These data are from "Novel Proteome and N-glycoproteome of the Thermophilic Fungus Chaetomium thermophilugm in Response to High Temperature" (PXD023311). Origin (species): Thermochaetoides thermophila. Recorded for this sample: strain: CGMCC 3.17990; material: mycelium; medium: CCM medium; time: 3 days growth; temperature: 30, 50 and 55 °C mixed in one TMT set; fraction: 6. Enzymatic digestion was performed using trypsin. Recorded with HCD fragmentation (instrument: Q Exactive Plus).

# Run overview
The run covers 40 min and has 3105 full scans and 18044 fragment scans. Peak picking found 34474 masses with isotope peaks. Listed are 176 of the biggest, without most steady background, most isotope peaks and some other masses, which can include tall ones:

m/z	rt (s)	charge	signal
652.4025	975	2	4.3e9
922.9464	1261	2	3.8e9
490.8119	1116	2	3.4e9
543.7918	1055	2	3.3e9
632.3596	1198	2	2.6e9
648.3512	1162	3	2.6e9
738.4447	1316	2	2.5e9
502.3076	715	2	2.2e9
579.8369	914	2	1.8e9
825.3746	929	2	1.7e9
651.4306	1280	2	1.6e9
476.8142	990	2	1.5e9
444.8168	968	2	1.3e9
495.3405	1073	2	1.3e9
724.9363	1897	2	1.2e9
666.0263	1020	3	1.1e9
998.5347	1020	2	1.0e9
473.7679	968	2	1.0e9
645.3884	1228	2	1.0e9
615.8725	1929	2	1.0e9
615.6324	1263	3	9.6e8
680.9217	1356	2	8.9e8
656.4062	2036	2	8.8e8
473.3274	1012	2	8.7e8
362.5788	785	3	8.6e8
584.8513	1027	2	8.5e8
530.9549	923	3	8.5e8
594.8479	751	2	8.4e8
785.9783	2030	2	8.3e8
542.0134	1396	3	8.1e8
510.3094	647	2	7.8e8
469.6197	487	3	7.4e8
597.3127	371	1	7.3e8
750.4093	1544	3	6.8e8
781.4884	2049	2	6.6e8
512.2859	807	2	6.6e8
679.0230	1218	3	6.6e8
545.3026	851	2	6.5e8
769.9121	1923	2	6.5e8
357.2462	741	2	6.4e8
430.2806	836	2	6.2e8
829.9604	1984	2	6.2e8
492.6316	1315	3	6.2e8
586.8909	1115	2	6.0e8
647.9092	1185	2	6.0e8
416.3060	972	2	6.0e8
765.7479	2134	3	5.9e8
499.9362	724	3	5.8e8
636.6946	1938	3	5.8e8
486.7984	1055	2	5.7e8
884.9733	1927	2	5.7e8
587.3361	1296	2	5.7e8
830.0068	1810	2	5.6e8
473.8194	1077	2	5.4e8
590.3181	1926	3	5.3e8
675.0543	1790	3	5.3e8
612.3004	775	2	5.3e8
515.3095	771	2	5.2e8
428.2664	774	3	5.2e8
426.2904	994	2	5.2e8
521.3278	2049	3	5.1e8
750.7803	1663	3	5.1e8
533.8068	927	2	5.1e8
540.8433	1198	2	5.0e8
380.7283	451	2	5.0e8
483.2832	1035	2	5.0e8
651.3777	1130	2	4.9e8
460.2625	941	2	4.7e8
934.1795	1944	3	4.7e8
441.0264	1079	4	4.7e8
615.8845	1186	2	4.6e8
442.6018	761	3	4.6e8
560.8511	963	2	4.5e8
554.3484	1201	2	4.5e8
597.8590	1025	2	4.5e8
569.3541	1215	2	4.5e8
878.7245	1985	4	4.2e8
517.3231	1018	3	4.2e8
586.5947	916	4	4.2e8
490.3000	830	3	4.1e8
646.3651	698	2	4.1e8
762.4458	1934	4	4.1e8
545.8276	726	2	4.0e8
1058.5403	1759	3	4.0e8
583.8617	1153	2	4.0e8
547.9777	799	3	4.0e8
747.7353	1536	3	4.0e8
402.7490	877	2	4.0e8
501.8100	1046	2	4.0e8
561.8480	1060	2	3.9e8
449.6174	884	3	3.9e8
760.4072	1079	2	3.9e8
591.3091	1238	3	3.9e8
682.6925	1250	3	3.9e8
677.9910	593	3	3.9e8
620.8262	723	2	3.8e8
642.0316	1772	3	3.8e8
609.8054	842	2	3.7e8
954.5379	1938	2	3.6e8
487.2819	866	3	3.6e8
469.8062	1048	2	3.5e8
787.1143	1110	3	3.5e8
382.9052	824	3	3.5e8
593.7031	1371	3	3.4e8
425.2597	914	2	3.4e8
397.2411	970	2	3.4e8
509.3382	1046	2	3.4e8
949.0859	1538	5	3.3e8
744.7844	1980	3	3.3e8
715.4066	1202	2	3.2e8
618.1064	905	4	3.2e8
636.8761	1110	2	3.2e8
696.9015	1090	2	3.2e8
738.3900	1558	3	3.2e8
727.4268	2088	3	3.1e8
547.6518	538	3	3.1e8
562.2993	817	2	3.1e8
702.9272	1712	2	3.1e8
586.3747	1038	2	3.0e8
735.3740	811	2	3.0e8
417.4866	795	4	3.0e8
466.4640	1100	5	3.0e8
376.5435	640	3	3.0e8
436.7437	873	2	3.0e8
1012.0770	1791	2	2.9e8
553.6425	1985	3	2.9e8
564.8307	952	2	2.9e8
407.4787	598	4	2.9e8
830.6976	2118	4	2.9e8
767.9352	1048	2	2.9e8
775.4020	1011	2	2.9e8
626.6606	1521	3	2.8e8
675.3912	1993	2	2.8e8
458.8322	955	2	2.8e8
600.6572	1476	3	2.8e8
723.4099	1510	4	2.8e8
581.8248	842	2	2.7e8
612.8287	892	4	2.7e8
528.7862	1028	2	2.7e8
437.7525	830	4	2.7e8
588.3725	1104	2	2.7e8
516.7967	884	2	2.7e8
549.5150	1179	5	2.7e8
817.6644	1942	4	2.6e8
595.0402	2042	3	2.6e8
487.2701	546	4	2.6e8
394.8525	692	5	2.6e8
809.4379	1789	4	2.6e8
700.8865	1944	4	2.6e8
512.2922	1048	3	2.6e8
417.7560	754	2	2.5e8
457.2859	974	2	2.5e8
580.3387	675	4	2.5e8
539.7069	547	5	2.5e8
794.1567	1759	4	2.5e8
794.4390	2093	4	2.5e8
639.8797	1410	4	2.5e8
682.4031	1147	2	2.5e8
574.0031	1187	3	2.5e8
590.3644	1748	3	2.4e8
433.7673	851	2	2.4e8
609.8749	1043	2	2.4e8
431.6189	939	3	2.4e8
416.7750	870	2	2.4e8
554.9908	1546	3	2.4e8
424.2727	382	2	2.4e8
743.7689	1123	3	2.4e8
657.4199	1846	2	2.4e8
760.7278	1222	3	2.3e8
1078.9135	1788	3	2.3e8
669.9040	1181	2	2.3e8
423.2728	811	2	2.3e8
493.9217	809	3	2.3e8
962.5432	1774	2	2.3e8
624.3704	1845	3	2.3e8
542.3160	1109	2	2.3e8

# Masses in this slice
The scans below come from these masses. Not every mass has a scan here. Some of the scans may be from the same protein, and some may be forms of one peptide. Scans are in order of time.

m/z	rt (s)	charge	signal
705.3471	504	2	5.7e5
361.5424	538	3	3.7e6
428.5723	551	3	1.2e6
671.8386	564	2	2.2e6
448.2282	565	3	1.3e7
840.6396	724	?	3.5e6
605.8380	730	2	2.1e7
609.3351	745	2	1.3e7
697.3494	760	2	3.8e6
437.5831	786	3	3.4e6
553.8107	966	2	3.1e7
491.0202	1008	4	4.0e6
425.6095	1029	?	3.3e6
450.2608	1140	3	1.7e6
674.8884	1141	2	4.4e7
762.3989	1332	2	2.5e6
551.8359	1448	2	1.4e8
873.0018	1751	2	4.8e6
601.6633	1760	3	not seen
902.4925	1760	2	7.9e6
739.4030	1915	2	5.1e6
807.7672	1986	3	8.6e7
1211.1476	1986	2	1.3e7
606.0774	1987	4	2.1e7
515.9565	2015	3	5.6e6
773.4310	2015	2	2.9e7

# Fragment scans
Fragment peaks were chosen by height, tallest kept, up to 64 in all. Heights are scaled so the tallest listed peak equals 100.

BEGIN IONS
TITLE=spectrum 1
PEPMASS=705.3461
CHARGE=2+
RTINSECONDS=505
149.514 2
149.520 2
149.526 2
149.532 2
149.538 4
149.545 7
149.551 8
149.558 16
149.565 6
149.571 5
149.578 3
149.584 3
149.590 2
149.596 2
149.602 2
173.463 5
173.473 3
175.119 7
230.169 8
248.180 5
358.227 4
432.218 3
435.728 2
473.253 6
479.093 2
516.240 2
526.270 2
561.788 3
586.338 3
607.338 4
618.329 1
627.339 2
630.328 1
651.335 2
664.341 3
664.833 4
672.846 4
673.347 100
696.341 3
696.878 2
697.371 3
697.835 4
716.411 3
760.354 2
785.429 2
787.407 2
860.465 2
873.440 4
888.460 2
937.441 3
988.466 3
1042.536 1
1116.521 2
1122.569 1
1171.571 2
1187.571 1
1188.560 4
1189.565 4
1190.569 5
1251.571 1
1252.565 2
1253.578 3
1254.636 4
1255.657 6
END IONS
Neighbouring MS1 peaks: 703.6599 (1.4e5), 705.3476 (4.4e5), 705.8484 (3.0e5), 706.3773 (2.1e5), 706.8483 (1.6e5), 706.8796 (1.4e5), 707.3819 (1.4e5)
What each peak is:
y1 +R: 175.119
y8: 937.441
b1 +[+229.1629]-Q: 358.227
b2 +D: 473.253
b3 +I: 586.338
b5 +SN: 787.407
b6 +T: 888.460
y7-CH4SO: 760.354
y8-CH4SO: 873.440
y9-CH4SO: 988.466
b8-CH4SO: 1042.536
b9-CH4SO: 1171.571
a6: 860.465
prec-CH4SO^2: 673.347
prec-H2O^2: 696.341
whole tag: 230.169
Putative peptide: [+229.1629]-QDISNTM[+15.9949]AER (90%)
From: E3 ubiquitin protein ligase (CTHT_0025710, G0S619, Chaetomium thermophilum)

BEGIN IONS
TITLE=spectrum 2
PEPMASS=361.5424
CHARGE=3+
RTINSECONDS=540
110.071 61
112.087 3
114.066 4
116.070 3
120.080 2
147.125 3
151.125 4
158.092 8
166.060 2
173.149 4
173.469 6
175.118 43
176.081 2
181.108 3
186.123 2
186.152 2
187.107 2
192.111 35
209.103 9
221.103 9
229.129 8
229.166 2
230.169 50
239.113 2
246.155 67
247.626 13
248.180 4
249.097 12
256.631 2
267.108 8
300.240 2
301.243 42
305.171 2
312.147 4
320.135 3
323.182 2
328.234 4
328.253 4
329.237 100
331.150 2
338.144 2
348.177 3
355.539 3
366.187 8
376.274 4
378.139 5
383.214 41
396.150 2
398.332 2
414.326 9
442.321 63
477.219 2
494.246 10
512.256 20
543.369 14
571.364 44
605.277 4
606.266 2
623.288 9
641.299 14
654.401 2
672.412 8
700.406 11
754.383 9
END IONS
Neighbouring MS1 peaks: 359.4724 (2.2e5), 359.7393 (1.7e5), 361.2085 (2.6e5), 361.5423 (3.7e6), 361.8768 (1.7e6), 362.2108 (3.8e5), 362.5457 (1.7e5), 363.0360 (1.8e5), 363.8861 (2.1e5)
What each peak is:
y1 +R: 175.118
y2 +A: 246.155
y3 +H: 383.214
y3^2: 192.111
y4 +E: 512.256
y4^2: 256.631
y5 +E: 641.299
y6 +L: 754.383
b1 +[+229.1629]-V: 329.237
b2 +L: 442.321
b3 +E: 571.364
b4 +E: 700.406
y1-NH3: 158.092
y2-NH3: 229.129
y3-NH3: 366.187
y4-H2O: 494.246
y4-H2O^2: 247.626
y5-H2O: 623.288
y5-H2O^2: 312.147
a1: 301.243
a2: 414.326
a3: 543.369
a4: 672.412
prec-H2O^3: 355.539
internal HA-CO: 181.108
internal HA: 209.103
internal EH-CO: 239.113
internal EH-H2O: 249.097
internal EH: 267.108
internal EHA-H2O: 320.135
internal EHA: 338.144
internal EEH-H2O: 378.139
internal EEH: 396.150
immonium H: 110.071
immonium R-NH3: 112.087
whole tag: 230.169
Putative peptide: [+229.1629]-VLEEHAR (99%)
From: dihydrofolate synthase (CTHT_0066900, G0SGM8, Chaetomium thermophilum)

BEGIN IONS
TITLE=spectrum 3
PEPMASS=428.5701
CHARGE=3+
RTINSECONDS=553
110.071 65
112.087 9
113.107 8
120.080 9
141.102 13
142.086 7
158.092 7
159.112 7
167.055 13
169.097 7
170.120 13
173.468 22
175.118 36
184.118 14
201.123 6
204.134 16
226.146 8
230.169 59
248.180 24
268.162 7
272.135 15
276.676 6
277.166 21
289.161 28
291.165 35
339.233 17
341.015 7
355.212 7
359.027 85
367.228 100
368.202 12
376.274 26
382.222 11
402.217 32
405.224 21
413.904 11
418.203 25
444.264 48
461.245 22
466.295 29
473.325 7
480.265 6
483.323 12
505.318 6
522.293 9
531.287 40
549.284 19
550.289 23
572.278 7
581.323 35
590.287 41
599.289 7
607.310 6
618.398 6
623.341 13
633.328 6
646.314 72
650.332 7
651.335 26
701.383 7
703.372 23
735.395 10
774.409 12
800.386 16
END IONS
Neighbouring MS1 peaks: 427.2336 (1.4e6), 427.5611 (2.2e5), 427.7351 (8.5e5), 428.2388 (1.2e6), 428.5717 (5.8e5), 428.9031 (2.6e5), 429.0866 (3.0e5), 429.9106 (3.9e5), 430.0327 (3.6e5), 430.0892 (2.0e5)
What each peak is:
y1 +R: 175.118
y2 +N: 289.161
y4 +AT: 461.245
y5 +E: 590.287
y6 +L: 703.372
b2 +[+229.1629]-VN[+0.9840]: 444.264
b3 +H: 581.323
b3^2: 291.165
y1-NH3: 158.092
y2-NH3: 272.135
y5-H2O: 572.278
immonium H: 110.071
immonium R-NH3: 112.087
whole tag: 230.169
Putative peptide: [+229.1629]-VN[+0.9840]HLEATNR (90%)
From: E3 ubiquitin protein ligase (CTHT_0025710, G0S619, Chaetomium thermophilum)

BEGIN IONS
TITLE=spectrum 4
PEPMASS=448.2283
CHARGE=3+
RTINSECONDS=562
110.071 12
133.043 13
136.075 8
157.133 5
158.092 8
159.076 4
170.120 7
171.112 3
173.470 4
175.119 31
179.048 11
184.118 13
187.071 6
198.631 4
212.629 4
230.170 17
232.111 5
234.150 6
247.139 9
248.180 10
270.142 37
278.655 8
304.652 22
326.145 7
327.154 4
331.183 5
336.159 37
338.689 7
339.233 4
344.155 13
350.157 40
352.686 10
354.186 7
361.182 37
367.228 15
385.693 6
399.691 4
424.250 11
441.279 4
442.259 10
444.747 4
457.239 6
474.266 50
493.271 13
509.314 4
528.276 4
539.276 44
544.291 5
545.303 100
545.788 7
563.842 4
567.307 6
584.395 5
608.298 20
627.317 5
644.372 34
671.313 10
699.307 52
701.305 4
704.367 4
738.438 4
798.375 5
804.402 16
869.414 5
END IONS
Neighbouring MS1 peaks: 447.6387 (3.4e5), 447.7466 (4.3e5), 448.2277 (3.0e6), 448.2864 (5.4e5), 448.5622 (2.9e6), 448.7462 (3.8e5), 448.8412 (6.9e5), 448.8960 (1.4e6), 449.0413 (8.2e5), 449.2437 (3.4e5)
What each peak is:
y1 +R: 175.119
y3 +GE: 361.182
y4 +L: 474.266
y5 +A: 545.303
y6 +V: 644.372
y7 +C[+57.0215]: 804.402
b1 +[+229.1629]-H: 367.228
b1^2: 184.118
b2 +G: 424.250
b2^2: 212.629
b3 +N[+0.9840]: 539.276
b3^2: 270.142
b4 +C[+57.0215]: 699.307
b4^2: 350.157
b5 +V: 798.375
b5^2: 399.691
b6 +A: 869.414
y1-NH3: 158.092
y3-NH3: 344.155
y4-NH3: 457.239
y5-NH3: 528.276
a1: 339.233
a4: 671.313
internal GE-CO: 159.076
internal VA: 171.112
internal GE: 187.071
immonium H: 110.071
immonium C(cam): 133.043
whole tag: 230.170
Putative peptide: [+229.1629]-HGN[+0.9840]C[+57.0215]VALGER (99%)
From: Acetyl-CoA hydrolase (CTHT_0015140, G0S1X1, Chaetomium thermophilum)

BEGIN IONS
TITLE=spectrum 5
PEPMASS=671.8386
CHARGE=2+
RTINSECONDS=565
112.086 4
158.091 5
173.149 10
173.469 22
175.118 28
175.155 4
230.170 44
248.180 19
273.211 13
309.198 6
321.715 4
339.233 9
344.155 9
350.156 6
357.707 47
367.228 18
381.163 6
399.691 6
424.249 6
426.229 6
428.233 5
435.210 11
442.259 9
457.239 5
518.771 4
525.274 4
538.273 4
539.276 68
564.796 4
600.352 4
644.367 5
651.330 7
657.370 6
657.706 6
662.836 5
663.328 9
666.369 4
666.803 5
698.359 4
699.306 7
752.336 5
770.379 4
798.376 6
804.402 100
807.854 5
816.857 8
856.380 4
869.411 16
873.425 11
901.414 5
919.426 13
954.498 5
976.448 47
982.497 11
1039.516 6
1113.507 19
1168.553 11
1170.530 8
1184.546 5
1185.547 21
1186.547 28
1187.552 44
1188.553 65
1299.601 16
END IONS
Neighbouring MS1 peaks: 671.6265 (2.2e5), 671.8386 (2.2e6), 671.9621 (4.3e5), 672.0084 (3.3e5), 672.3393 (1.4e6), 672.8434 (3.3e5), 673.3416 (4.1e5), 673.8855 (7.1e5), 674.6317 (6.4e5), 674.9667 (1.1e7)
The same neutral mass as scan 4, in a different charge state and at about the same time. The peaks in common include that scan's b3, b4, b5, b5^2, b6, y1, y6 and y7.
What each peak is:
y1 +R: 175.118
y6: 644.367
y7 +C[+57.0215]: 804.402
y8 +N[+0.9840]: 919.426
y9 +G: 976.448
b1 +[+229.1629]-H: 367.228
b2 +G: 424.249
b3 +N[+0.9840]: 539.276
b4 +C[+57.0215]: 699.306
b5 +V: 798.376
b5^2: 399.691
b6 +A: 869.411
b6^2: 435.210
b7 +L: 982.497
b8 +G: 1039.516
b9 +E: 1168.553
y1-NH3: 158.091
y3-NH3: 344.155
y4-NH3: 457.239
y8-H2O: 901.414
a1: 339.233
a5: 770.379
a7: 954.498
prec-H2O^2: 662.836
prec-NH3^2: 663.328
immonium R-NH3: 112.086
whole tag: 230.170
Putative peptide: [+229.1629]-HGN[+0.9840]C[+57.0215]VALGER (99%)
From: Acetyl-CoA hydrolase (CTHT_0015140, G0S1X1, Chaetomium thermophilum)

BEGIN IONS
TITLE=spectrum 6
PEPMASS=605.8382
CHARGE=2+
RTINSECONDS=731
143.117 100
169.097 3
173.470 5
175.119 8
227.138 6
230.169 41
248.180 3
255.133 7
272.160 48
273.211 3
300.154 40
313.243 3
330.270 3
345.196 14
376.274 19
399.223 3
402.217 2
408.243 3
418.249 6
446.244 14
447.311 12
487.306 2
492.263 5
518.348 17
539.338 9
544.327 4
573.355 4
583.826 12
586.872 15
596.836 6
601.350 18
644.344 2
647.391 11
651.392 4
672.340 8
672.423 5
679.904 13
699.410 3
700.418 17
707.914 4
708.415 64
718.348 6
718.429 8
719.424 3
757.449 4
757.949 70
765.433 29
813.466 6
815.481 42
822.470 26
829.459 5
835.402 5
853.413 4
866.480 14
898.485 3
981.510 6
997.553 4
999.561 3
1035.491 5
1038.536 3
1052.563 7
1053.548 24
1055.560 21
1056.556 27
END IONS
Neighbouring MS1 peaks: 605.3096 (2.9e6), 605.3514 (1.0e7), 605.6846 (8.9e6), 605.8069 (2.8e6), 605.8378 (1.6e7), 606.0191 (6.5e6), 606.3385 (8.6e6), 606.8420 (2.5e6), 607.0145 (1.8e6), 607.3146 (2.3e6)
What each peak is: -
Putative peptide: unidentified

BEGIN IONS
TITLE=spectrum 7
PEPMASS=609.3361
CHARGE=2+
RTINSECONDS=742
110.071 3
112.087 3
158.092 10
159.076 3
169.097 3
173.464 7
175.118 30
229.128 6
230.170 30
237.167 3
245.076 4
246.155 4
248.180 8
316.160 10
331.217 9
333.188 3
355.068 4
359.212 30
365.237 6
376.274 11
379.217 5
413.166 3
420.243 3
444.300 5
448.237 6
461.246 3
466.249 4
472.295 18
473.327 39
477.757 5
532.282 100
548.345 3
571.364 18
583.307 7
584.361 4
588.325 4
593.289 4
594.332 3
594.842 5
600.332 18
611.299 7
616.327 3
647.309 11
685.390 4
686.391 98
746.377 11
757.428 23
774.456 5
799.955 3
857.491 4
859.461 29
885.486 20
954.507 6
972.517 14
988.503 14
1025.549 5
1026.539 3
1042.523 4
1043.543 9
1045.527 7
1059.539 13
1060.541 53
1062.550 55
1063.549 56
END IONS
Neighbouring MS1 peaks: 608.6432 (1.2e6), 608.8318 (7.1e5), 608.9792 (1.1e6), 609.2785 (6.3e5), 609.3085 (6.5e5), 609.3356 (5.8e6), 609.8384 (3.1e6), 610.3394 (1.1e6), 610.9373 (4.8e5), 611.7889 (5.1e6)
What each peak is:
y1 +R: 175.118
y2 +A: 246.155
y3 +S: 333.188
y4 +Q: 461.246
y5 +A: 532.282
y6 +D: 647.309
y7 +V: 746.377
y8 +L: 859.461
b1 +[+229.1629]-E: 359.212
b2 +L: 472.295
b3 +V: 571.364
b4 +D: 686.391
b5 +A: 757.428
b6 +Q: 885.486
b7 +S: 972.517
y1-NH3: 158.092
y2-NH3: 229.128
y3-NH3: 316.160
b7-H2O: 954.507
b8-H2O: 1025.549
a1: 331.217
a2: 444.300
a6: 857.491
prec-H2O^2: 600.332
internal SA: 159.076
immonium R-NH3: 112.087
whole tag: 230.170
Putative peptide: [+229.1629]-ELVDAQSAR (99%)
From: E3 ubiquitin protein ligase (CTHT_0025710, G0S619, Chaetomium thermophilum)

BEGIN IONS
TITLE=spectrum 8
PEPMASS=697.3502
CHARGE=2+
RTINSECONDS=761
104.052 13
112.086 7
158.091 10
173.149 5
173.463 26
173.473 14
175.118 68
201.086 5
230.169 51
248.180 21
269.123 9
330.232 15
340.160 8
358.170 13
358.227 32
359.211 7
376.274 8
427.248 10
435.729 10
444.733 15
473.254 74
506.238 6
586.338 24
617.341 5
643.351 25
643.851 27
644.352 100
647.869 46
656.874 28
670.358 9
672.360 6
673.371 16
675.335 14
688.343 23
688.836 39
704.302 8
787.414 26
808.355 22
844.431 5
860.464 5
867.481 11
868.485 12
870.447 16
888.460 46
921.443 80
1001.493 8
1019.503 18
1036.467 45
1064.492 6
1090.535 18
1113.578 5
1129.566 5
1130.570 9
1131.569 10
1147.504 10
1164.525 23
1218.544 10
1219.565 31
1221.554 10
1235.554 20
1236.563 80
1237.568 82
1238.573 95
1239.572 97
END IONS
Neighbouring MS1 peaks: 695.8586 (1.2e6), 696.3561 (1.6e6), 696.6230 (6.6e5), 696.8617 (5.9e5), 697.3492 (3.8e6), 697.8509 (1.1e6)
Compared with scan 1, the neutral mass is about 15.99 Da lighter. The peaks in common include scan 1's b1, b2, b3, b5, b6 and y1. Shifted by that mass: scan 1's y8 to 921.443.
What each peak is:
y1 +R: 175.118
y4 +MAE: 506.238
y7 +SNT: 808.355
y8 +I: 921.443
y9 +D: 1036.467
b1 +[+229.1629]-Q: 358.227
b2 +D: 473.254
b3 +I: 586.338
b4 +S: 673.371
b5 +N: 787.414
b6 +T: 888.460
b7 +M: 1019.503
b8 +A: 1090.535
y1-NH3: 158.091
y3-NH3: 358.170
y6-NH3: 704.302
b6-H2O: 870.447
b7-H2O: 1001.493
a1: 330.232
a6: 860.464
prec-H2O^2: 688.343
prec-NH3^2: 688.836
internal AE: 201.086
immonium M: 104.052
immonium R-NH3: 112.086
whole tag: 230.169
Putative peptide: [+229.1629]-QDISNTMAER (99%)
From: E3 ubiquitin protein ligase (CTHT_0025710, G0S619, Chaetomium thermophilum)

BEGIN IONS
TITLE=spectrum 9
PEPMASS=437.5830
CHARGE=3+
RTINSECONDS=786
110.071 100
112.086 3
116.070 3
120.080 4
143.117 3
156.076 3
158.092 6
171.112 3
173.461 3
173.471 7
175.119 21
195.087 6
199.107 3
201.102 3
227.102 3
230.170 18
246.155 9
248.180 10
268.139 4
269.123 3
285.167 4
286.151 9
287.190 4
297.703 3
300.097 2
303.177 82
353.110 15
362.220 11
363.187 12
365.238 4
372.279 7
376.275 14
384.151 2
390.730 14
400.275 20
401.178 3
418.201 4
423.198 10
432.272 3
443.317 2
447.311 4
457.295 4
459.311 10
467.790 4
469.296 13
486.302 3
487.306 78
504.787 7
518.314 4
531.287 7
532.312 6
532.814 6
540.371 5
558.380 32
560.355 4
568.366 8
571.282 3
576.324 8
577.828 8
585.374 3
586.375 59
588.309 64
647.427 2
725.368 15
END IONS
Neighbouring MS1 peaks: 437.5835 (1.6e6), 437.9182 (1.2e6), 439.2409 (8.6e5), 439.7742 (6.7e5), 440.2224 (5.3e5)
What each peak is:
y1 +R: 175.119
y2 +Q: 303.177
y3 +D: 418.201
y4 +I: 531.287
y5 +G: 588.309
y6 +H: 725.368
y6^2: 363.187
b1 +[+229.1629]-G: 287.190
b2 +I: 400.275
b3 +S: 487.306
b4 +V: 586.375
b5^2 +H: 362.220
b6^2 +G: 390.730
b8^2 +ID: 504.787
y1-NH3: 158.092
y2-H2O: 285.167
y2-NH3: 286.151
y3-NH3: 401.178
y5-NH3: 571.282
b3-H2O: 469.296
b4-H2O: 568.366
a2: 372.279
a3: 459.311
a4: 558.380
internal GI-CO: 143.117
internal GI: 171.112
internal HG: 195.087
internal HGID: 423.198
immonium H: 110.071
immonium R-NH3: 112.086
whole tag: 230.170
Putative peptide: [+229.1629]-GISVHGIDQR (99%)
From: Serine hydrolase-like protein (CTHT_0028350, G0S7J3, Chaetomium thermophilum)

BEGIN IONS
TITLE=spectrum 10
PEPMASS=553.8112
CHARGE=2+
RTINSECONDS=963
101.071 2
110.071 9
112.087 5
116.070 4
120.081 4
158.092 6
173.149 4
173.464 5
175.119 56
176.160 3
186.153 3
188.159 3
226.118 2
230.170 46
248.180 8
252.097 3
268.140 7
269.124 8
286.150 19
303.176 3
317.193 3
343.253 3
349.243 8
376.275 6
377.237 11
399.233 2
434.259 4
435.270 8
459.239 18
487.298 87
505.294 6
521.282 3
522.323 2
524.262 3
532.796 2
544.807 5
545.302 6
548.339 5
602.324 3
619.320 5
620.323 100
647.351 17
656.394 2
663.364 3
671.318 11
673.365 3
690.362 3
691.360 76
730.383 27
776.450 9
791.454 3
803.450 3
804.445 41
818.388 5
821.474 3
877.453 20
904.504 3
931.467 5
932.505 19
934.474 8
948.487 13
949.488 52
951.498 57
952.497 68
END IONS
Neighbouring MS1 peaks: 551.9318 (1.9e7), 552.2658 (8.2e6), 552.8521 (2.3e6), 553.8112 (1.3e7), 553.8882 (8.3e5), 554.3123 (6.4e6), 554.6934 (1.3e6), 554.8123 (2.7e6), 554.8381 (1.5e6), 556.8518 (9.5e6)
What each peak is:
y1 +R: 175.119
y2 +Q: 303.176
y4 +AI: 487.298
y5 +D: 602.324
y6 +A: 673.365
y7 +G: 730.383
b1 +[+229.1629]-F: 377.237
b2 +G: 434.259
b3 +A: 505.294
b4 +D: 620.323
b5 +A: 691.360
b6 +I: 804.445
b7 +Q: 932.505
y1-NH3: 158.092
y2-NH3: 286.150
y3-NH3: 399.233
a1: 349.243
a5: 663.364
a6: 776.450
a7: 904.504
prec-H2O^2: 544.807
prec-NH3^2: 545.302
immonium Q: 101.071
immonium R-NH3: 112.087
immonium F: 120.081
whole tag: 230.170
Putative peptide: [+229.1629]-FGADAIQR (99%)
From: AP complex subunit beta (CTHT_0019150, G0S302, Chaetomium thermophilum)

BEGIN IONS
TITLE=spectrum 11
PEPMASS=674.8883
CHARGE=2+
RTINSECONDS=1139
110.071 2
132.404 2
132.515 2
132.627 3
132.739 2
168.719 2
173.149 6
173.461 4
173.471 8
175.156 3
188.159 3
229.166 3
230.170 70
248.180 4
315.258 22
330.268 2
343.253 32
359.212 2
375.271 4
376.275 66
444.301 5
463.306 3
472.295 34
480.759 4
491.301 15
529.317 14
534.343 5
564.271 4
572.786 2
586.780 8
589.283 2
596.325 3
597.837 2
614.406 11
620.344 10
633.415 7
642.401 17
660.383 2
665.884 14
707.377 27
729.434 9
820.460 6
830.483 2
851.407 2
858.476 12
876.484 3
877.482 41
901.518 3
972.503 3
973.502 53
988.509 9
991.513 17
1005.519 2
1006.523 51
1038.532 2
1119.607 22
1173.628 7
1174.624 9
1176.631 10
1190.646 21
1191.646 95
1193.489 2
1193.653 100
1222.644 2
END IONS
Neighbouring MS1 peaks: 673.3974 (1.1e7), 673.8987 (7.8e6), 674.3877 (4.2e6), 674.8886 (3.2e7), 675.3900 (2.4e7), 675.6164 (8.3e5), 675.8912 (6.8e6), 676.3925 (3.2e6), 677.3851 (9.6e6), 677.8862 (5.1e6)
What each peak is:
y1 +K[+229.1629]: 376.275
y2 +D: 491.301
y3 +E: 620.344
y4 +S: 707.377
y5 +L: 820.460
y6 +G: 877.482
y7 +E: 1006.523
b1 +[+229.1629]-I: 343.253
b2 +E: 472.295
b3 +G: 529.317
b4 +L: 642.401
b5 +S: 729.434
b6 +E: 858.476
b7 +D: 973.502
y7-H2O: 988.509
a1: 315.258
a2: 444.301
a4: 614.406
a6: 830.483
prec-H2O^2: 665.884
whole tag: 230.170
Putative peptide: [+229.1629]-IEGLSEDK[+229.1629] (99%)
From: Trehalase (CTHT_0056580, G0SCB0, Chaetomium thermophilum)

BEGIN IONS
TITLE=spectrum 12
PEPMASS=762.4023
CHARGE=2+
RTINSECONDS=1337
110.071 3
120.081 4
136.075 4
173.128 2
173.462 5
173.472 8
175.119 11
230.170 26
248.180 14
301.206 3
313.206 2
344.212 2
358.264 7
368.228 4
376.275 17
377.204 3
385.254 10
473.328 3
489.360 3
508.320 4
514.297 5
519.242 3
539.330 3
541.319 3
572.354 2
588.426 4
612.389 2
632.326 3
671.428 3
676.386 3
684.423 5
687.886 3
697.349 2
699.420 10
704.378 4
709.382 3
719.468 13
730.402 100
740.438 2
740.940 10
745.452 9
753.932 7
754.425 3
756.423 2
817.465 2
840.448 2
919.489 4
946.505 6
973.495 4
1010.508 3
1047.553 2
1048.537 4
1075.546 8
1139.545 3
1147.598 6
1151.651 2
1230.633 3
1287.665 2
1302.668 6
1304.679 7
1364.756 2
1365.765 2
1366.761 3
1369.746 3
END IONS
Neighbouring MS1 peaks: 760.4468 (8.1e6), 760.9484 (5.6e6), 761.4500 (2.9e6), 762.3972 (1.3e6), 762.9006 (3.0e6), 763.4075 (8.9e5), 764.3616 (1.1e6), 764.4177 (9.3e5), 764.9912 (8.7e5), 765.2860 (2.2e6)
What each peak is:
y1 +R: 175.119
y3 +PL: 385.254
y4 +E: 514.297
y6 +LE: 756.423
y7 +Y: 919.489
y8 +E: 1048.537
y9 +V: 1147.598
b1 +[+229.1629]-M[+15.9949]: 377.204
b6: 1010.508
b7 +E: 1139.545
y3-NH3: 368.228
b3-CH4SO: 541.319
b4-CH4SO: 704.378
b5-CH4SO: 817.465
b6-CH4SO: 946.505
b7-CH4SO: 1075.546
prec-CH4SO^2: 730.402
immonium Y: 136.075
whole tag: 230.170
Putative peptide: [+229.1629]-M[+15.9949]VEYLEEPLR (90%)
From: AP complex subunit beta (CTHT_0019150, G0S302, Chaetomium thermophilum)

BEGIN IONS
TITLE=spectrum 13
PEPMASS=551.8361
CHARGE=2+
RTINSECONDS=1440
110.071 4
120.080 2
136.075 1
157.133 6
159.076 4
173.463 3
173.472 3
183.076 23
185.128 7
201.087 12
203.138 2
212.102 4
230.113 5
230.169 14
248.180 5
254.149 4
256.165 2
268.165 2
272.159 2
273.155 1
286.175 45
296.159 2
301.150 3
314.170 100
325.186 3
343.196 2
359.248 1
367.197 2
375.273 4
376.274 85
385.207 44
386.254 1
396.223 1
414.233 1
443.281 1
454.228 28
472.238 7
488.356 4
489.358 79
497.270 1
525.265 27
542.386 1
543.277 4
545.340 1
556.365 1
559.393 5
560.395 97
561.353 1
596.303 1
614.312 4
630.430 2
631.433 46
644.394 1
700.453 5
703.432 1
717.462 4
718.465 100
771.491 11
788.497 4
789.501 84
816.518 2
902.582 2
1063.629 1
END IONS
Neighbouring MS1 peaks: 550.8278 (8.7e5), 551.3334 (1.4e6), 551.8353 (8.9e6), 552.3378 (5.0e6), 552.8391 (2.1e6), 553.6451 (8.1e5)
What each peak is:
y1 +K[+229.1629]: 376.274
y2 +L: 489.358
y3 +A: 560.395
y4 +A: 631.433
y5 +S: 718.465
y6 +A: 789.501
y7 +I: 902.582
b2 +[+42.0106]-SA: 201.087
b3 +I: 314.170
b4 +A: 385.207
b5 +S: 472.238
b6 +A: 543.277
b7 +A: 614.312
y1-NH3: 359.248
y3-H2O: 542.386
y5-H2O: 700.453
y6-H2O: 771.491
y7-NH3^2: 443.281
b2-H2O: 183.076
b3-H2O: 296.159
b4-H2O: 367.197
b5-H2O: 454.228
b6-H2O: 525.265
b7-H2O: 596.303
a3: 286.175
internal AI-CO: 157.133
internal AS: 159.076
internal AI: 185.128
internal ASA-H2O: 212.102
internal ASA: 230.113
internal IAS-H2O: 254.149
internal AIA: 256.165
internal IAS: 272.159
internal ASAA: 301.150
internal AIAS: 343.196
whole tag: 230.169
Putative peptide: [+42.0106]-SAIASAALK[+229.1629] (99%)
From: Acetyl-CoA hydrolase (CTHT_0015140, G0S1X1, Chaetomium thermophilum)

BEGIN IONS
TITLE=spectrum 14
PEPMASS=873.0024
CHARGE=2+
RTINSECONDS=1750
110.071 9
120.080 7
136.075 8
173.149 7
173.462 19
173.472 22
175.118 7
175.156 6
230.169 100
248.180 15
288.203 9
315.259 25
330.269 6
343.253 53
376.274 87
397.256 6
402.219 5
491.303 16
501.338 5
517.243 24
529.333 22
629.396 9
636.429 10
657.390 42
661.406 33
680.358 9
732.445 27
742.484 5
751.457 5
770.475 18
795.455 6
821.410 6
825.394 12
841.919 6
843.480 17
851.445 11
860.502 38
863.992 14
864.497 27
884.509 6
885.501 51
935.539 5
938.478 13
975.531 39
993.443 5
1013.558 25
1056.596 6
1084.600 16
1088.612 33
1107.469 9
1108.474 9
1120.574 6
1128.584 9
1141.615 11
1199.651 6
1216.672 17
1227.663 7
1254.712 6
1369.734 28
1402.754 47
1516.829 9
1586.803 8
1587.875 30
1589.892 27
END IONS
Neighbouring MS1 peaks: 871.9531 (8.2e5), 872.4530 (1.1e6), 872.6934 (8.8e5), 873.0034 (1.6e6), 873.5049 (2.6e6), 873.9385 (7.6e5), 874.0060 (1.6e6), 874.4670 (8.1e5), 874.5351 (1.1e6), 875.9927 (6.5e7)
What each peak is:
y1 +K[+229.1629]: 376.274
y2 +D: 491.303
y4 +GL: 661.406
y5 +A: 732.445
y6 +Q: 860.502
y7 +D: 975.531
y8 +L: 1088.612
y9 +Q: 1216.672
y10 +W: 1402.754
b1 +[+229.1629]-I: 343.253
b2 +W: 529.333
b3 +Q: 657.390
b4 +L: 770.475
b5 +D: 885.501
b6 +Q: 1013.558
b7 +A: 1084.600
b8 +G: 1141.615
b9 +L: 1254.712
b10 +D: 1369.734
y6-NH3: 843.480
y9-NH3: 1199.651
a1: 315.259
a2: 501.338
a3: 629.396
a4: 742.484
a7: 1056.596
prec-H2O^2: 863.992
prec-NH3^2: 864.497
whole tag: 230.169
Putative peptide: [+229.1629]-IWQLDQAGLDK[+229.1629] (99%)
From: Putative transcriptional repressor protein (CTHT_0005420, G0RY49, Chaetomium thermophilum)

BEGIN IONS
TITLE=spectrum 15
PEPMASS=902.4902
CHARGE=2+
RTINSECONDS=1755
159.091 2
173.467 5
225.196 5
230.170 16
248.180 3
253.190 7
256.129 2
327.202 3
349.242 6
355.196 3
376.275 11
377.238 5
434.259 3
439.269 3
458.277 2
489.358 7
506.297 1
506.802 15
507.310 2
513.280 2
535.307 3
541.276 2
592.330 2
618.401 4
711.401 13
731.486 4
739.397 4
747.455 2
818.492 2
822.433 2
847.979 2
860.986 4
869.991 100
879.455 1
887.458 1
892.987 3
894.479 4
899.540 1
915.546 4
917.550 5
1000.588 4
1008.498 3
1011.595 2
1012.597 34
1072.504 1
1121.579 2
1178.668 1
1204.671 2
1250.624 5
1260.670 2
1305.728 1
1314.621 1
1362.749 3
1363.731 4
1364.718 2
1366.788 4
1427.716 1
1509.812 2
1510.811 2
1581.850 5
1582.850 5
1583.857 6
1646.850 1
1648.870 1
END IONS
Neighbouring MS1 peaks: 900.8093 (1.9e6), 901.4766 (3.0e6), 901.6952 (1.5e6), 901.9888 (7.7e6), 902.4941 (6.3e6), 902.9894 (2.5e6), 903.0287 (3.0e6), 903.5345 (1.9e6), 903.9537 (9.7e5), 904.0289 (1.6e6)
What each peak is:
y1 +K[+229.1629]: 376.275
y2 +L: 489.358
y3 +E: 618.401
y4 +L: 731.486
y6 +GE: 917.550
b1 +[+229.1629]-F: 377.238
b2 +G: 434.259
b3 +T: 535.307
b4 +G: 592.330
b5 +F: 739.397
b8 +M[+15.9949]GE: 1072.504
b10 +LE: 1314.621
b11 +L: 1427.716
y6-H2O: 899.540
y7-CH4SO: 1000.588
y9-CH4SO: 1204.671
y10-CH4SO: 1305.728
y11-CH4SO: 1362.749
b6-CH4SO: 822.433
b7-CH4SO: 879.455
b8-CH4SO: 1008.498
b9-CH4SO: 1121.579
b10-CH4SO: 1250.624
a1: 349.242
a3: 507.310
a5: 711.401
prec-CH4SO^2: 869.991
prec-H2O^2: 892.987
whole tag: 230.170
Putative peptide: [+229.1629]-FGTGFM[+15.9949]GELELK[+229.1629] isolated at M+1 (99%)
From: Trehalase (CTHT_0056580, G0SCB0, Chaetomium thermophilum)

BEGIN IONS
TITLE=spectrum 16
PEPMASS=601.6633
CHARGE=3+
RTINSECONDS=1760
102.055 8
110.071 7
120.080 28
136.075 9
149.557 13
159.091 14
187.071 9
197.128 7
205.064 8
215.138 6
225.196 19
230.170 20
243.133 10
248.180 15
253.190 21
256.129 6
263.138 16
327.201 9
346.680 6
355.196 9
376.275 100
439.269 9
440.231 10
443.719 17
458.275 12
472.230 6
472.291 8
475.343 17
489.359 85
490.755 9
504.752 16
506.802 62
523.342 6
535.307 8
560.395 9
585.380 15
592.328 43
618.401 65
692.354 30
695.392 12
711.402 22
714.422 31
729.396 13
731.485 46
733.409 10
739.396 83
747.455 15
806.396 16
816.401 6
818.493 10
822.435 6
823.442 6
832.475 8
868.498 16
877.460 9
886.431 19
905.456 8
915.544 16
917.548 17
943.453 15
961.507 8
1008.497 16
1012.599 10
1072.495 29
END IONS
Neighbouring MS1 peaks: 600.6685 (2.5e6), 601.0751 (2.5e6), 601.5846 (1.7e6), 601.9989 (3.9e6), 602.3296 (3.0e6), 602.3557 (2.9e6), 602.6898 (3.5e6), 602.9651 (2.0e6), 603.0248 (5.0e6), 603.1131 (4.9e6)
What each peak is:
y1 +K[+229.1629]: 376.275
y2 +L: 489.359
y3 +E: 618.401
y4 +L: 731.485
y6 +GE: 917.548
b3 +[+229.1629]-FGT: 535.307
b4 +G: 592.328
b5 +F: 739.396
b6 +M[+15.9949]: 886.431
b7 +G: 943.453
b8 +E: 1072.495
b6-CH4SO: 822.435
b8-CH4SO: 1008.497
a5: 711.402
internal GE: 187.071
internal M[+15.9949]G: 205.064
internal EL-CO: 215.138
internal EL: 243.133
immonium E: 102.055
immonium F: 120.080
whole tag: 230.170
b6-CH4SO+i: 823.442
Putative peptide: [+229.1629]-FGTGFM[+15.9949]GELELK[+229.1629] (99%)
From: Trehalase (CTHT_0056580, G0SCB0, Chaetomium thermophilum)

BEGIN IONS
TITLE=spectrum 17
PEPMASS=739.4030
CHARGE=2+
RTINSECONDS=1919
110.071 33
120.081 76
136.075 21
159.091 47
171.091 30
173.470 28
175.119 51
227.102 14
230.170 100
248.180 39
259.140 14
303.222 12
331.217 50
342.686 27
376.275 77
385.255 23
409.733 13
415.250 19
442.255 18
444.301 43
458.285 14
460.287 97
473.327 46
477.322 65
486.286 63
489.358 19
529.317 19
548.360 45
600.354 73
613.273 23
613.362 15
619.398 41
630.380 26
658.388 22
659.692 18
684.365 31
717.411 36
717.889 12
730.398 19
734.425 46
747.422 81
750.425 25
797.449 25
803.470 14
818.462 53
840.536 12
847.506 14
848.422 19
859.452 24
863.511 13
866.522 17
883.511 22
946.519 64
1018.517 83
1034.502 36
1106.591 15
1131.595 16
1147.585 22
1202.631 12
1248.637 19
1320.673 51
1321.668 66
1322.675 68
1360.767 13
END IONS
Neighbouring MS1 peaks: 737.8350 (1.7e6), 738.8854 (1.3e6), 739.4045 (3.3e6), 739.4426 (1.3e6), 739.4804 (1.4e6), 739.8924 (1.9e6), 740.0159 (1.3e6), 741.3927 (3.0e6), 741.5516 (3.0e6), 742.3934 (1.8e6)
What each peak is:
y1 +R: 175.119
y4 +LAT: 460.287
y7 +SWD: 848.422
y8 +W: 1034.502
y9 +I: 1147.585
b1 +[+229.1629]-T: 331.217
b2 +I: 444.301
b3 +W: 630.380
b4 +S: 717.411
b6 +WD: 1018.517
b7 +L: 1131.595
b8 +A: 1202.631
y2-NH3: 259.140
a1: 303.222
prec-H2O^2: 730.398
immonium W: 159.091
whole tag: 230.170
Putative peptide: [+229.1629]-TIWSWDLATR (99%)
From: Putative transcriptional repressor protein (CTHT_0005420, G0RY49, Chaetomium thermophilum)

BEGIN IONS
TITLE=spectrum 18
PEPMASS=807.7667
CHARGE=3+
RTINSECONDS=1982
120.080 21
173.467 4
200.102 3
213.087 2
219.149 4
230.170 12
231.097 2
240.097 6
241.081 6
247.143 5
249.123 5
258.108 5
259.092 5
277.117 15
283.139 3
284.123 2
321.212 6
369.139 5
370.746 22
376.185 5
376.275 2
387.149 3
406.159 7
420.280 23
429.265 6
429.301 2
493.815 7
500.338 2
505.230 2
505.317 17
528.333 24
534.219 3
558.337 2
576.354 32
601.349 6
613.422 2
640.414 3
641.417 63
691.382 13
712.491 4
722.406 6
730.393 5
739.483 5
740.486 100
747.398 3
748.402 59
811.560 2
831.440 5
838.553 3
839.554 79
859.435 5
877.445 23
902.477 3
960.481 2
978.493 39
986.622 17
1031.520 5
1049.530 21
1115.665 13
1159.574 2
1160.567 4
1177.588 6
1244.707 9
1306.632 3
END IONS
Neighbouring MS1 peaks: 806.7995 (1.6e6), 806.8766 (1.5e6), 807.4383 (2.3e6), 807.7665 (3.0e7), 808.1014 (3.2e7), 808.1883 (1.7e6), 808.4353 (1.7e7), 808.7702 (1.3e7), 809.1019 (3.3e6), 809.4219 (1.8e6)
What each peak is:
y2 +K[+229.1629]E: 505.317
y3 +A: 576.354
y4 +D: 691.382
y5 +G: 748.402
y6 +E: 877.445
y7 +T: 978.493
y8 +A: 1049.530
y9 +Q: 1177.588
y10 +E: 1306.632
b3 +[+229.1629]-AGA: 429.265
b4 +V: 528.333
b5 +L: 641.417
b6 +V: 740.486
b7 +V: 839.554
b8 +F: 986.622
b9 +E: 1115.665
b10 +E: 1244.707
y5-H2O: 730.393
y6-H2O: 859.435
y7-H2O: 960.481
y8-H2O: 1031.520
y9-H2O: 1159.574
y9-NH3: 1160.567
a4: 500.338
a5: 613.422
a6: 712.491
a7: 811.560
internal QA: 200.102
internal TE-H2O: 213.087
internal VF-CO: 219.149
internal TE: 231.097
internal EQ-H2O: 240.097
internal EE-H2O: 241.081
internal VF: 247.143
internal FE-CO: 249.123
internal EQ: 258.108
internal EE: 259.092
internal FE: 277.117
internal EEQ-H2O: 369.139
internal VFE: 376.185
internal EEQ: 387.149
internal FEE: 406.159
internal AK[+229.1629]: 429.301
internal VFEE: 505.230
internal FEEQ: 534.219
internal GDAK[+229.1629]: 601.349
immonium F: 120.080
whole tag: 230.170
Putative peptide: [+229.1629]-AGAVLVVFEEQATEGDAK[+229.1629]E (99%)
From: Acetyl-CoA hydrolase (CTHT_0015140, G0S1X1, Chaetomium thermophilum)

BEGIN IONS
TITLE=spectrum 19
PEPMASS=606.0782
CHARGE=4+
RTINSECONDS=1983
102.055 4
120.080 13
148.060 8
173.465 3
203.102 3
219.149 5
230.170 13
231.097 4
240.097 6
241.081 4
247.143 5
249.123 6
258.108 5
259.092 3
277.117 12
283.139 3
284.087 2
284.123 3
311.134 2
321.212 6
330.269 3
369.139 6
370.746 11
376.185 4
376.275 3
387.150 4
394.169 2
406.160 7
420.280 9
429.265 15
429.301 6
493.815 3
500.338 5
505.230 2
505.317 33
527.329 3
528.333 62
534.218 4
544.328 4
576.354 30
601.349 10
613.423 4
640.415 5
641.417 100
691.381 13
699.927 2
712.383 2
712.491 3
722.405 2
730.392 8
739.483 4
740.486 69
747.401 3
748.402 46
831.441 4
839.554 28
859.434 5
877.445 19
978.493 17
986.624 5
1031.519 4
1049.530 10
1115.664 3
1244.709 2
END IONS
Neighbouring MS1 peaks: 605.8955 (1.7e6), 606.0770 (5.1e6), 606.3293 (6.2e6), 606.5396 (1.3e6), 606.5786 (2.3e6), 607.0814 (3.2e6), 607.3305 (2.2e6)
The same neutral mass as scan 18, in a different charge state and at about the same time. The peaks in common include that scan's b10, y2, y3, y4, y5, y6, y7 and y8.
What each peak is:
y1 +E: 148.060
y2 +K[+229.1629]: 505.317
y3 +A: 576.354
y4 +D: 691.381
y5 +G: 748.402
y6 +E: 877.445
y7 +T: 978.493
y8 +A: 1049.530
b3 +[+229.1629]-AGA: 429.265
b4 +V: 528.333
b5 +L: 641.417
b6 +V: 740.486
b7 +V: 839.554
b8 +F: 986.624
b9 +E: 1115.664
b10 +E: 1244.709
y5-H2O: 730.392
y6-H2O: 859.434
y8-H2O: 1031.519
a4: 500.338
a5: 613.423
a6: 712.491
internal TE-CO: 203.102
internal VF-CO: 219.149
internal TE: 231.097
internal EQ-H2O: 240.097
internal EE-H2O: 241.081
internal VF: 247.143
internal FE-CO: 249.123
internal EQ: 258.108
internal EE: 259.092
internal FE: 277.117
internal EEQ-H2O: 369.139
internal VFE: 376.185
internal EEQ: 387.150
internal FEE: 406.160
internal AK[+229.1629]: 429.301
internal VFEE: 505.230
internal FEEQ: 534.218
internal DAK[+229.1629]: 544.328
internal GDAK[+229.1629]: 601.349
immonium E: 102.055
immonium F: 120.080
whole tag: 230.170
Putative peptide: [+229.1629]-AGAVLVVFEEQATEGDAK[+229.1629]E (99%)
From: Acetyl-CoA hydrolase (CTHT_0015140, G0S1X1, Chaetomium thermophilum)

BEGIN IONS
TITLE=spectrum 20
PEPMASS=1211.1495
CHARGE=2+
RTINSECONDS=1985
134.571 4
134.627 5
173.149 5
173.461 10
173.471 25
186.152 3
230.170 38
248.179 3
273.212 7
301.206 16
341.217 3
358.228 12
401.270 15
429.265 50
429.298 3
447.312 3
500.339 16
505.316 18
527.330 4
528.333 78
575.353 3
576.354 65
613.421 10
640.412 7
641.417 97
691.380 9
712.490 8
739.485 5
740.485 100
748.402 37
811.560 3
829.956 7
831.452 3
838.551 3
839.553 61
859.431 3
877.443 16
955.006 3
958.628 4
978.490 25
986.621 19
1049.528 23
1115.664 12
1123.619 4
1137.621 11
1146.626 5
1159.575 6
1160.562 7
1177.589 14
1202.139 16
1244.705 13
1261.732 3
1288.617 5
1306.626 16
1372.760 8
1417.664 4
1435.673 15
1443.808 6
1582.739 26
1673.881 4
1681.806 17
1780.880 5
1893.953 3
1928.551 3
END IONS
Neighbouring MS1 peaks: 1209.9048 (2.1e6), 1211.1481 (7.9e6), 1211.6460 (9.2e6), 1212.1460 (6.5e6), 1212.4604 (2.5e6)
The same neutral mass as scan 19, in a different charge state and at about the same time. Recurring here: scan 19's b10, y2, y3, y4, y5, y6, y7 and y8.
What each peak is:
y2 +K[+229.1629]E: 505.316
y3 +A: 576.354
y4 +D: 691.380
y5 +G: 748.402
y6 +E: 877.443
y7 +T: 978.490
y8 +A: 1049.528
y9 +Q: 1177.589
y10 +E: 1306.626
y11 +E: 1435.673
y12 +F: 1582.739
y13 +V: 1681.806
y14 +V: 1780.880
y15 +L: 1893.953
b1 +[+229.1629]-A: 301.206
b2 +G: 358.228
b3 +A: 429.265
b4 +V: 528.333
b5 +L: 641.417
b6 +V: 740.485
b7 +V: 839.553
b8 +F: 986.621
b9 +E: 1115.664
b10 +E: 1244.705
b11 +Q: 1372.760
b12 +A: 1443.808
b14 +TE: 1673.881
b18^2: 1137.621
y6-H2O: 859.431
y9-H2O: 1159.575
y9-NH3: 1160.562
y10-H2O: 1288.617
y11-H2O: 1417.664
a1: 273.212
a3: 401.270
a4: 500.339
a5: 613.421
a6: 712.490
a7: 811.560
a8: 958.628
prec-H2O^2: 1202.139
internal GAVL: 341.217
internal AK[+229.1629]: 429.298
whole tag: 230.170
Putative peptide: [+229.1629]-AGAVLVVFEEQATEGDAK[+229.1629]E (99%)
From: Acetyl-CoA hydrolase (CTHT_0015140, G0S1X1, Chaetomium thermophilum)

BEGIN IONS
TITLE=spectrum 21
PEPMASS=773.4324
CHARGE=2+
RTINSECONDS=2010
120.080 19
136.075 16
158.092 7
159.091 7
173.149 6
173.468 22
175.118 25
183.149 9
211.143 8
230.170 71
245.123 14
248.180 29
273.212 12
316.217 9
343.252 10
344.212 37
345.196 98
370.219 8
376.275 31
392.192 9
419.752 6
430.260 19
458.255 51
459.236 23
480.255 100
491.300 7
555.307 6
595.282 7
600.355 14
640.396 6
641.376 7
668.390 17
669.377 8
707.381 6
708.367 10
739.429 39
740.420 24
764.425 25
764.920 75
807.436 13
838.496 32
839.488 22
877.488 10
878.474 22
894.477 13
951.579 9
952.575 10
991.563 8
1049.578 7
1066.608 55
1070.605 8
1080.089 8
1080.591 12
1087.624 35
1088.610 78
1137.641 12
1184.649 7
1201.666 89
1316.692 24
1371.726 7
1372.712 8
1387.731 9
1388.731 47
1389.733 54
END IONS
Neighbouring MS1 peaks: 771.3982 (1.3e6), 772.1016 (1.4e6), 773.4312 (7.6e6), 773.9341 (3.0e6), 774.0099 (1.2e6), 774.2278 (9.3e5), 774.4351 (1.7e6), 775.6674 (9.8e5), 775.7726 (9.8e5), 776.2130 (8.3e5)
What each peak is:
y1 +R: 175.118
y4 +AFS: 480.255
y5 +N[+0.9840]: 595.282
y6 +L: 708.367
y7 +V: 807.436
y8 +A: 878.474
y9 +L: 991.563
y10 +P: 1088.610
b1 +[+229.1629]-N: 344.212
b2 +N: 458.255
b3 +P: 555.307
b4 +L: 668.390
b5 +A: 739.429
b6 +V: 838.496
b7 +L: 951.579
b8 +N[+0.9840]: 1066.608
b9 +A: 1137.641
y1-NH3: 158.092
y2-NH3: 245.123
y3-NH3: 392.192
y10-H2O: 1070.605
y11-H2O: 1184.649
b8-NH3: 1049.578
a1: 316.217
a2: 430.260
a4: 640.396
prec-H2O^2: 764.425
prec-NH3^2: 764.920
internal PL-CO: 183.149
internal PL: 211.143
immonium F: 120.080
whole tag: 230.170
b7+i: 952.575
Putative peptide: [+229.1629]-NNPLAVLN[+0.9840]AFSR (99%)
From: Trehalase (CTHT_0056580, G0SCB0, Chaetomium thermophilum)

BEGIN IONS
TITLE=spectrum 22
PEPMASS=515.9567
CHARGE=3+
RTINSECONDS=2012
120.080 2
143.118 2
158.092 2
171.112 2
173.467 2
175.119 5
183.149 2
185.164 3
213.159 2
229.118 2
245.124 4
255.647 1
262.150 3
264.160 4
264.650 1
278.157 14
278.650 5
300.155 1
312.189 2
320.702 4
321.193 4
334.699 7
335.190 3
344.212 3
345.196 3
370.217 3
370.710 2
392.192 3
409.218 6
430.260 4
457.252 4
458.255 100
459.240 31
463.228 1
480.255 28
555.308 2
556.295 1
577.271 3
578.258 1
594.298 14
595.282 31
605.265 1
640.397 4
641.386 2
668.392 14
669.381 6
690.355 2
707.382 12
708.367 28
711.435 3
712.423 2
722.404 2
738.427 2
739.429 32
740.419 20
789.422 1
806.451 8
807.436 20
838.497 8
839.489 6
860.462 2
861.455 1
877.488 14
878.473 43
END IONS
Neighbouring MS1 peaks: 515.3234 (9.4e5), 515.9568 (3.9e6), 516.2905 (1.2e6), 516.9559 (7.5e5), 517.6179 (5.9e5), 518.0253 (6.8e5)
The same neutral mass as scan 21, in a different charge state and at about the same time. The peaks in common include scan 21's b5, b6, y1, y4, y5, y6, y7 and y8.
What each peak is:
y1 +R: 175.119
y2 +S: 262.150
y3 +F: 409.218
y4 +A: 480.255
y5 +N[+0.9840]: 595.282
y6 +L: 708.367
y7 +V: 807.436
y8 +A: 878.473
b1 +[+229.1629]-N: 344.212
b2 +N: 458.255
b3 +P: 555.308
b4 +L: 668.392
b5 +A: 739.429
b6 +V: 838.497
y1-NH3: 158.092
y2-NH3: 245.124
y3-NH3: 392.192
y4-NH3: 463.228
y5-H2O: 577.271
y5-NH3: 578.258
y6-H2O: 690.355
y7-H2O: 789.422
y8-H2O: 860.462
b5-NH3: 722.404
a2: 430.260
a4: 640.397
a5: 711.435
internal AV-CO: 143.118
internal AV: 171.112
internal VL-CO: 185.164
internal VL: 213.159
internal LN[+0.9840]: 229.118
internal LN[+0.9840]A: 300.155
immonium F: 120.080
Putative peptide: [+229.1629]-NNPLAVLN[+0.9840]AFSR (95%)
From: Trehalase (CTHT_0056580, G0SCB0, Chaetomium thermophilum)

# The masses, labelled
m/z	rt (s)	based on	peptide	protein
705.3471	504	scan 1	[+229.1629]-QDISNTM[+15.9949]AER	E3 ubiquitin protein ligase (G0S619)
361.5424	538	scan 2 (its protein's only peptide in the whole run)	[+229.1629]-VLEEHAR	dihydrofolate synthase (G0SGM8) (rests on one peptide)
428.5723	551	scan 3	[+229.1629]-VN[+0.9840]HLEATNR	E3 ubiquitin protein ligase (G0S619)
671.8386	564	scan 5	[+229.1629]-HGN[+0.9840]C[+57.0215]VALGER	Acetyl-CoA hydrolase (G0S1X1)
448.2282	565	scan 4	[+229.1629]-HGN[+0.9840]C[+57.0215]VALGER	Acetyl-CoA hydrolase (G0S1X1)
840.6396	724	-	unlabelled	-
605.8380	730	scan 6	unlabelled	-
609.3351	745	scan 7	[+229.1629]-ELVDAQSAR	E3 ubiquitin protein ligase (G0S619)
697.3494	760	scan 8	[+229.1629]-QDISNTMAER	E3 ubiquitin protein ligase (G0S619)
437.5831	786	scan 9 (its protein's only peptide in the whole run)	[+229.1629]-GISVHGIDQR	Serine hydrolase-like protein (G0S7J3) (rests on one peptide)
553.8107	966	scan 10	[+229.1629]-FGADAIQR	AP complex subunit beta (G0S302)
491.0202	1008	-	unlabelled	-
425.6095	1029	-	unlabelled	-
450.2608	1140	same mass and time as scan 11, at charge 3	[+229.1629]-IEGLSEDK[+229.1629]	Trehalase (G0SCB0)
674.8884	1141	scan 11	[+229.1629]-IEGLSEDK[+229.1629]	Trehalase (G0SCB0)
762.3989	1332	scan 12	[+229.1629]-M[+15.9949]VEYLEEPLR	AP complex subunit beta (G0S302)
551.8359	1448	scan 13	[+42.0106]-SAIASAALK[+229.1629]	Acetyl-CoA hydrolase (G0S1X1)
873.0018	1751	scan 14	[+229.1629]-IWQLDQAGLDK[+229.1629]	Putative transcriptional repressor protein (G0RY49)
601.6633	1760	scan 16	[+229.1629]-FGTGFM[+15.9949]GELELK[+229.1629]	Trehalase (G0SCB0)
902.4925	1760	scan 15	[+229.1629]-FGTGFM[+15.9949]GELELK[+229.1629] isolated at M+1	Trehalase (G0SCB0)
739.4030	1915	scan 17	[+229.1629]-TIWSWDLATR	Putative transcriptional repressor protein (G0RY49)
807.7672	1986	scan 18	[+229.1629]-AGAVLVVFEEQATEGDAK[+229.1629]E	Acetyl-CoA hydrolase (G0S1X1)
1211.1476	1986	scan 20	[+229.1629]-AGAVLVVFEEQATEGDAK[+229.1629]E	Acetyl-CoA hydrolase (G0S1X1)
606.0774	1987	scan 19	[+229.1629]-AGAVLVVFEEQATEGDAK[+229.1629]E	Acetyl-CoA hydrolase (G0S1X1)
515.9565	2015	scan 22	[+229.1629]-NNPLAVLN[+0.9840]AFSR	Trehalase (G0SCB0)
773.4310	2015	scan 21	[+229.1629]-NNPLAVLN[+0.9840]AFSR	Trehalase (G0SCB0)

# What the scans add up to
- Scans 1, 3, 7 and 8: 3 peptides of E3 ubiquitin protein ligase (CTHT_0025710, G0S619, Chaetomium thermophilum). These scans cover residues 317-325, 400-408 and 553-562 of its 701 residues.
- Scans 4, 5, 13, 18, 19 and 20: 3 peptides of Acetyl-CoA hydrolase (CTHT_0015140, G0S1X1, Chaetomium thermophilum). These scans cover residues 2-10, 910-919 and 1384-1402 of its 1587 residues.
- Scans 10 and 12: 2 peptides of AP complex subunit beta (CTHT_0019150, G0S302, Chaetomium thermophilum). These scans cover residues 123-132 and 589-596 of its 758 residues.
- Scans 11, 15, 16, 21 and 22: 3 peptides of Trehalase (CTHT_0056580, G0SCB0, Chaetomium thermophilum). These scans cover residues 483-494, 583-590 and 632-643 of its 709 residues.
- Scans 14 and 17: 2 peptides of Putative transcriptional repressor protein (CTHT_0005420, G0RY49, Chaetomium thermophilum). These scans cover residues 114-123 and 347-357 of its 397 residues.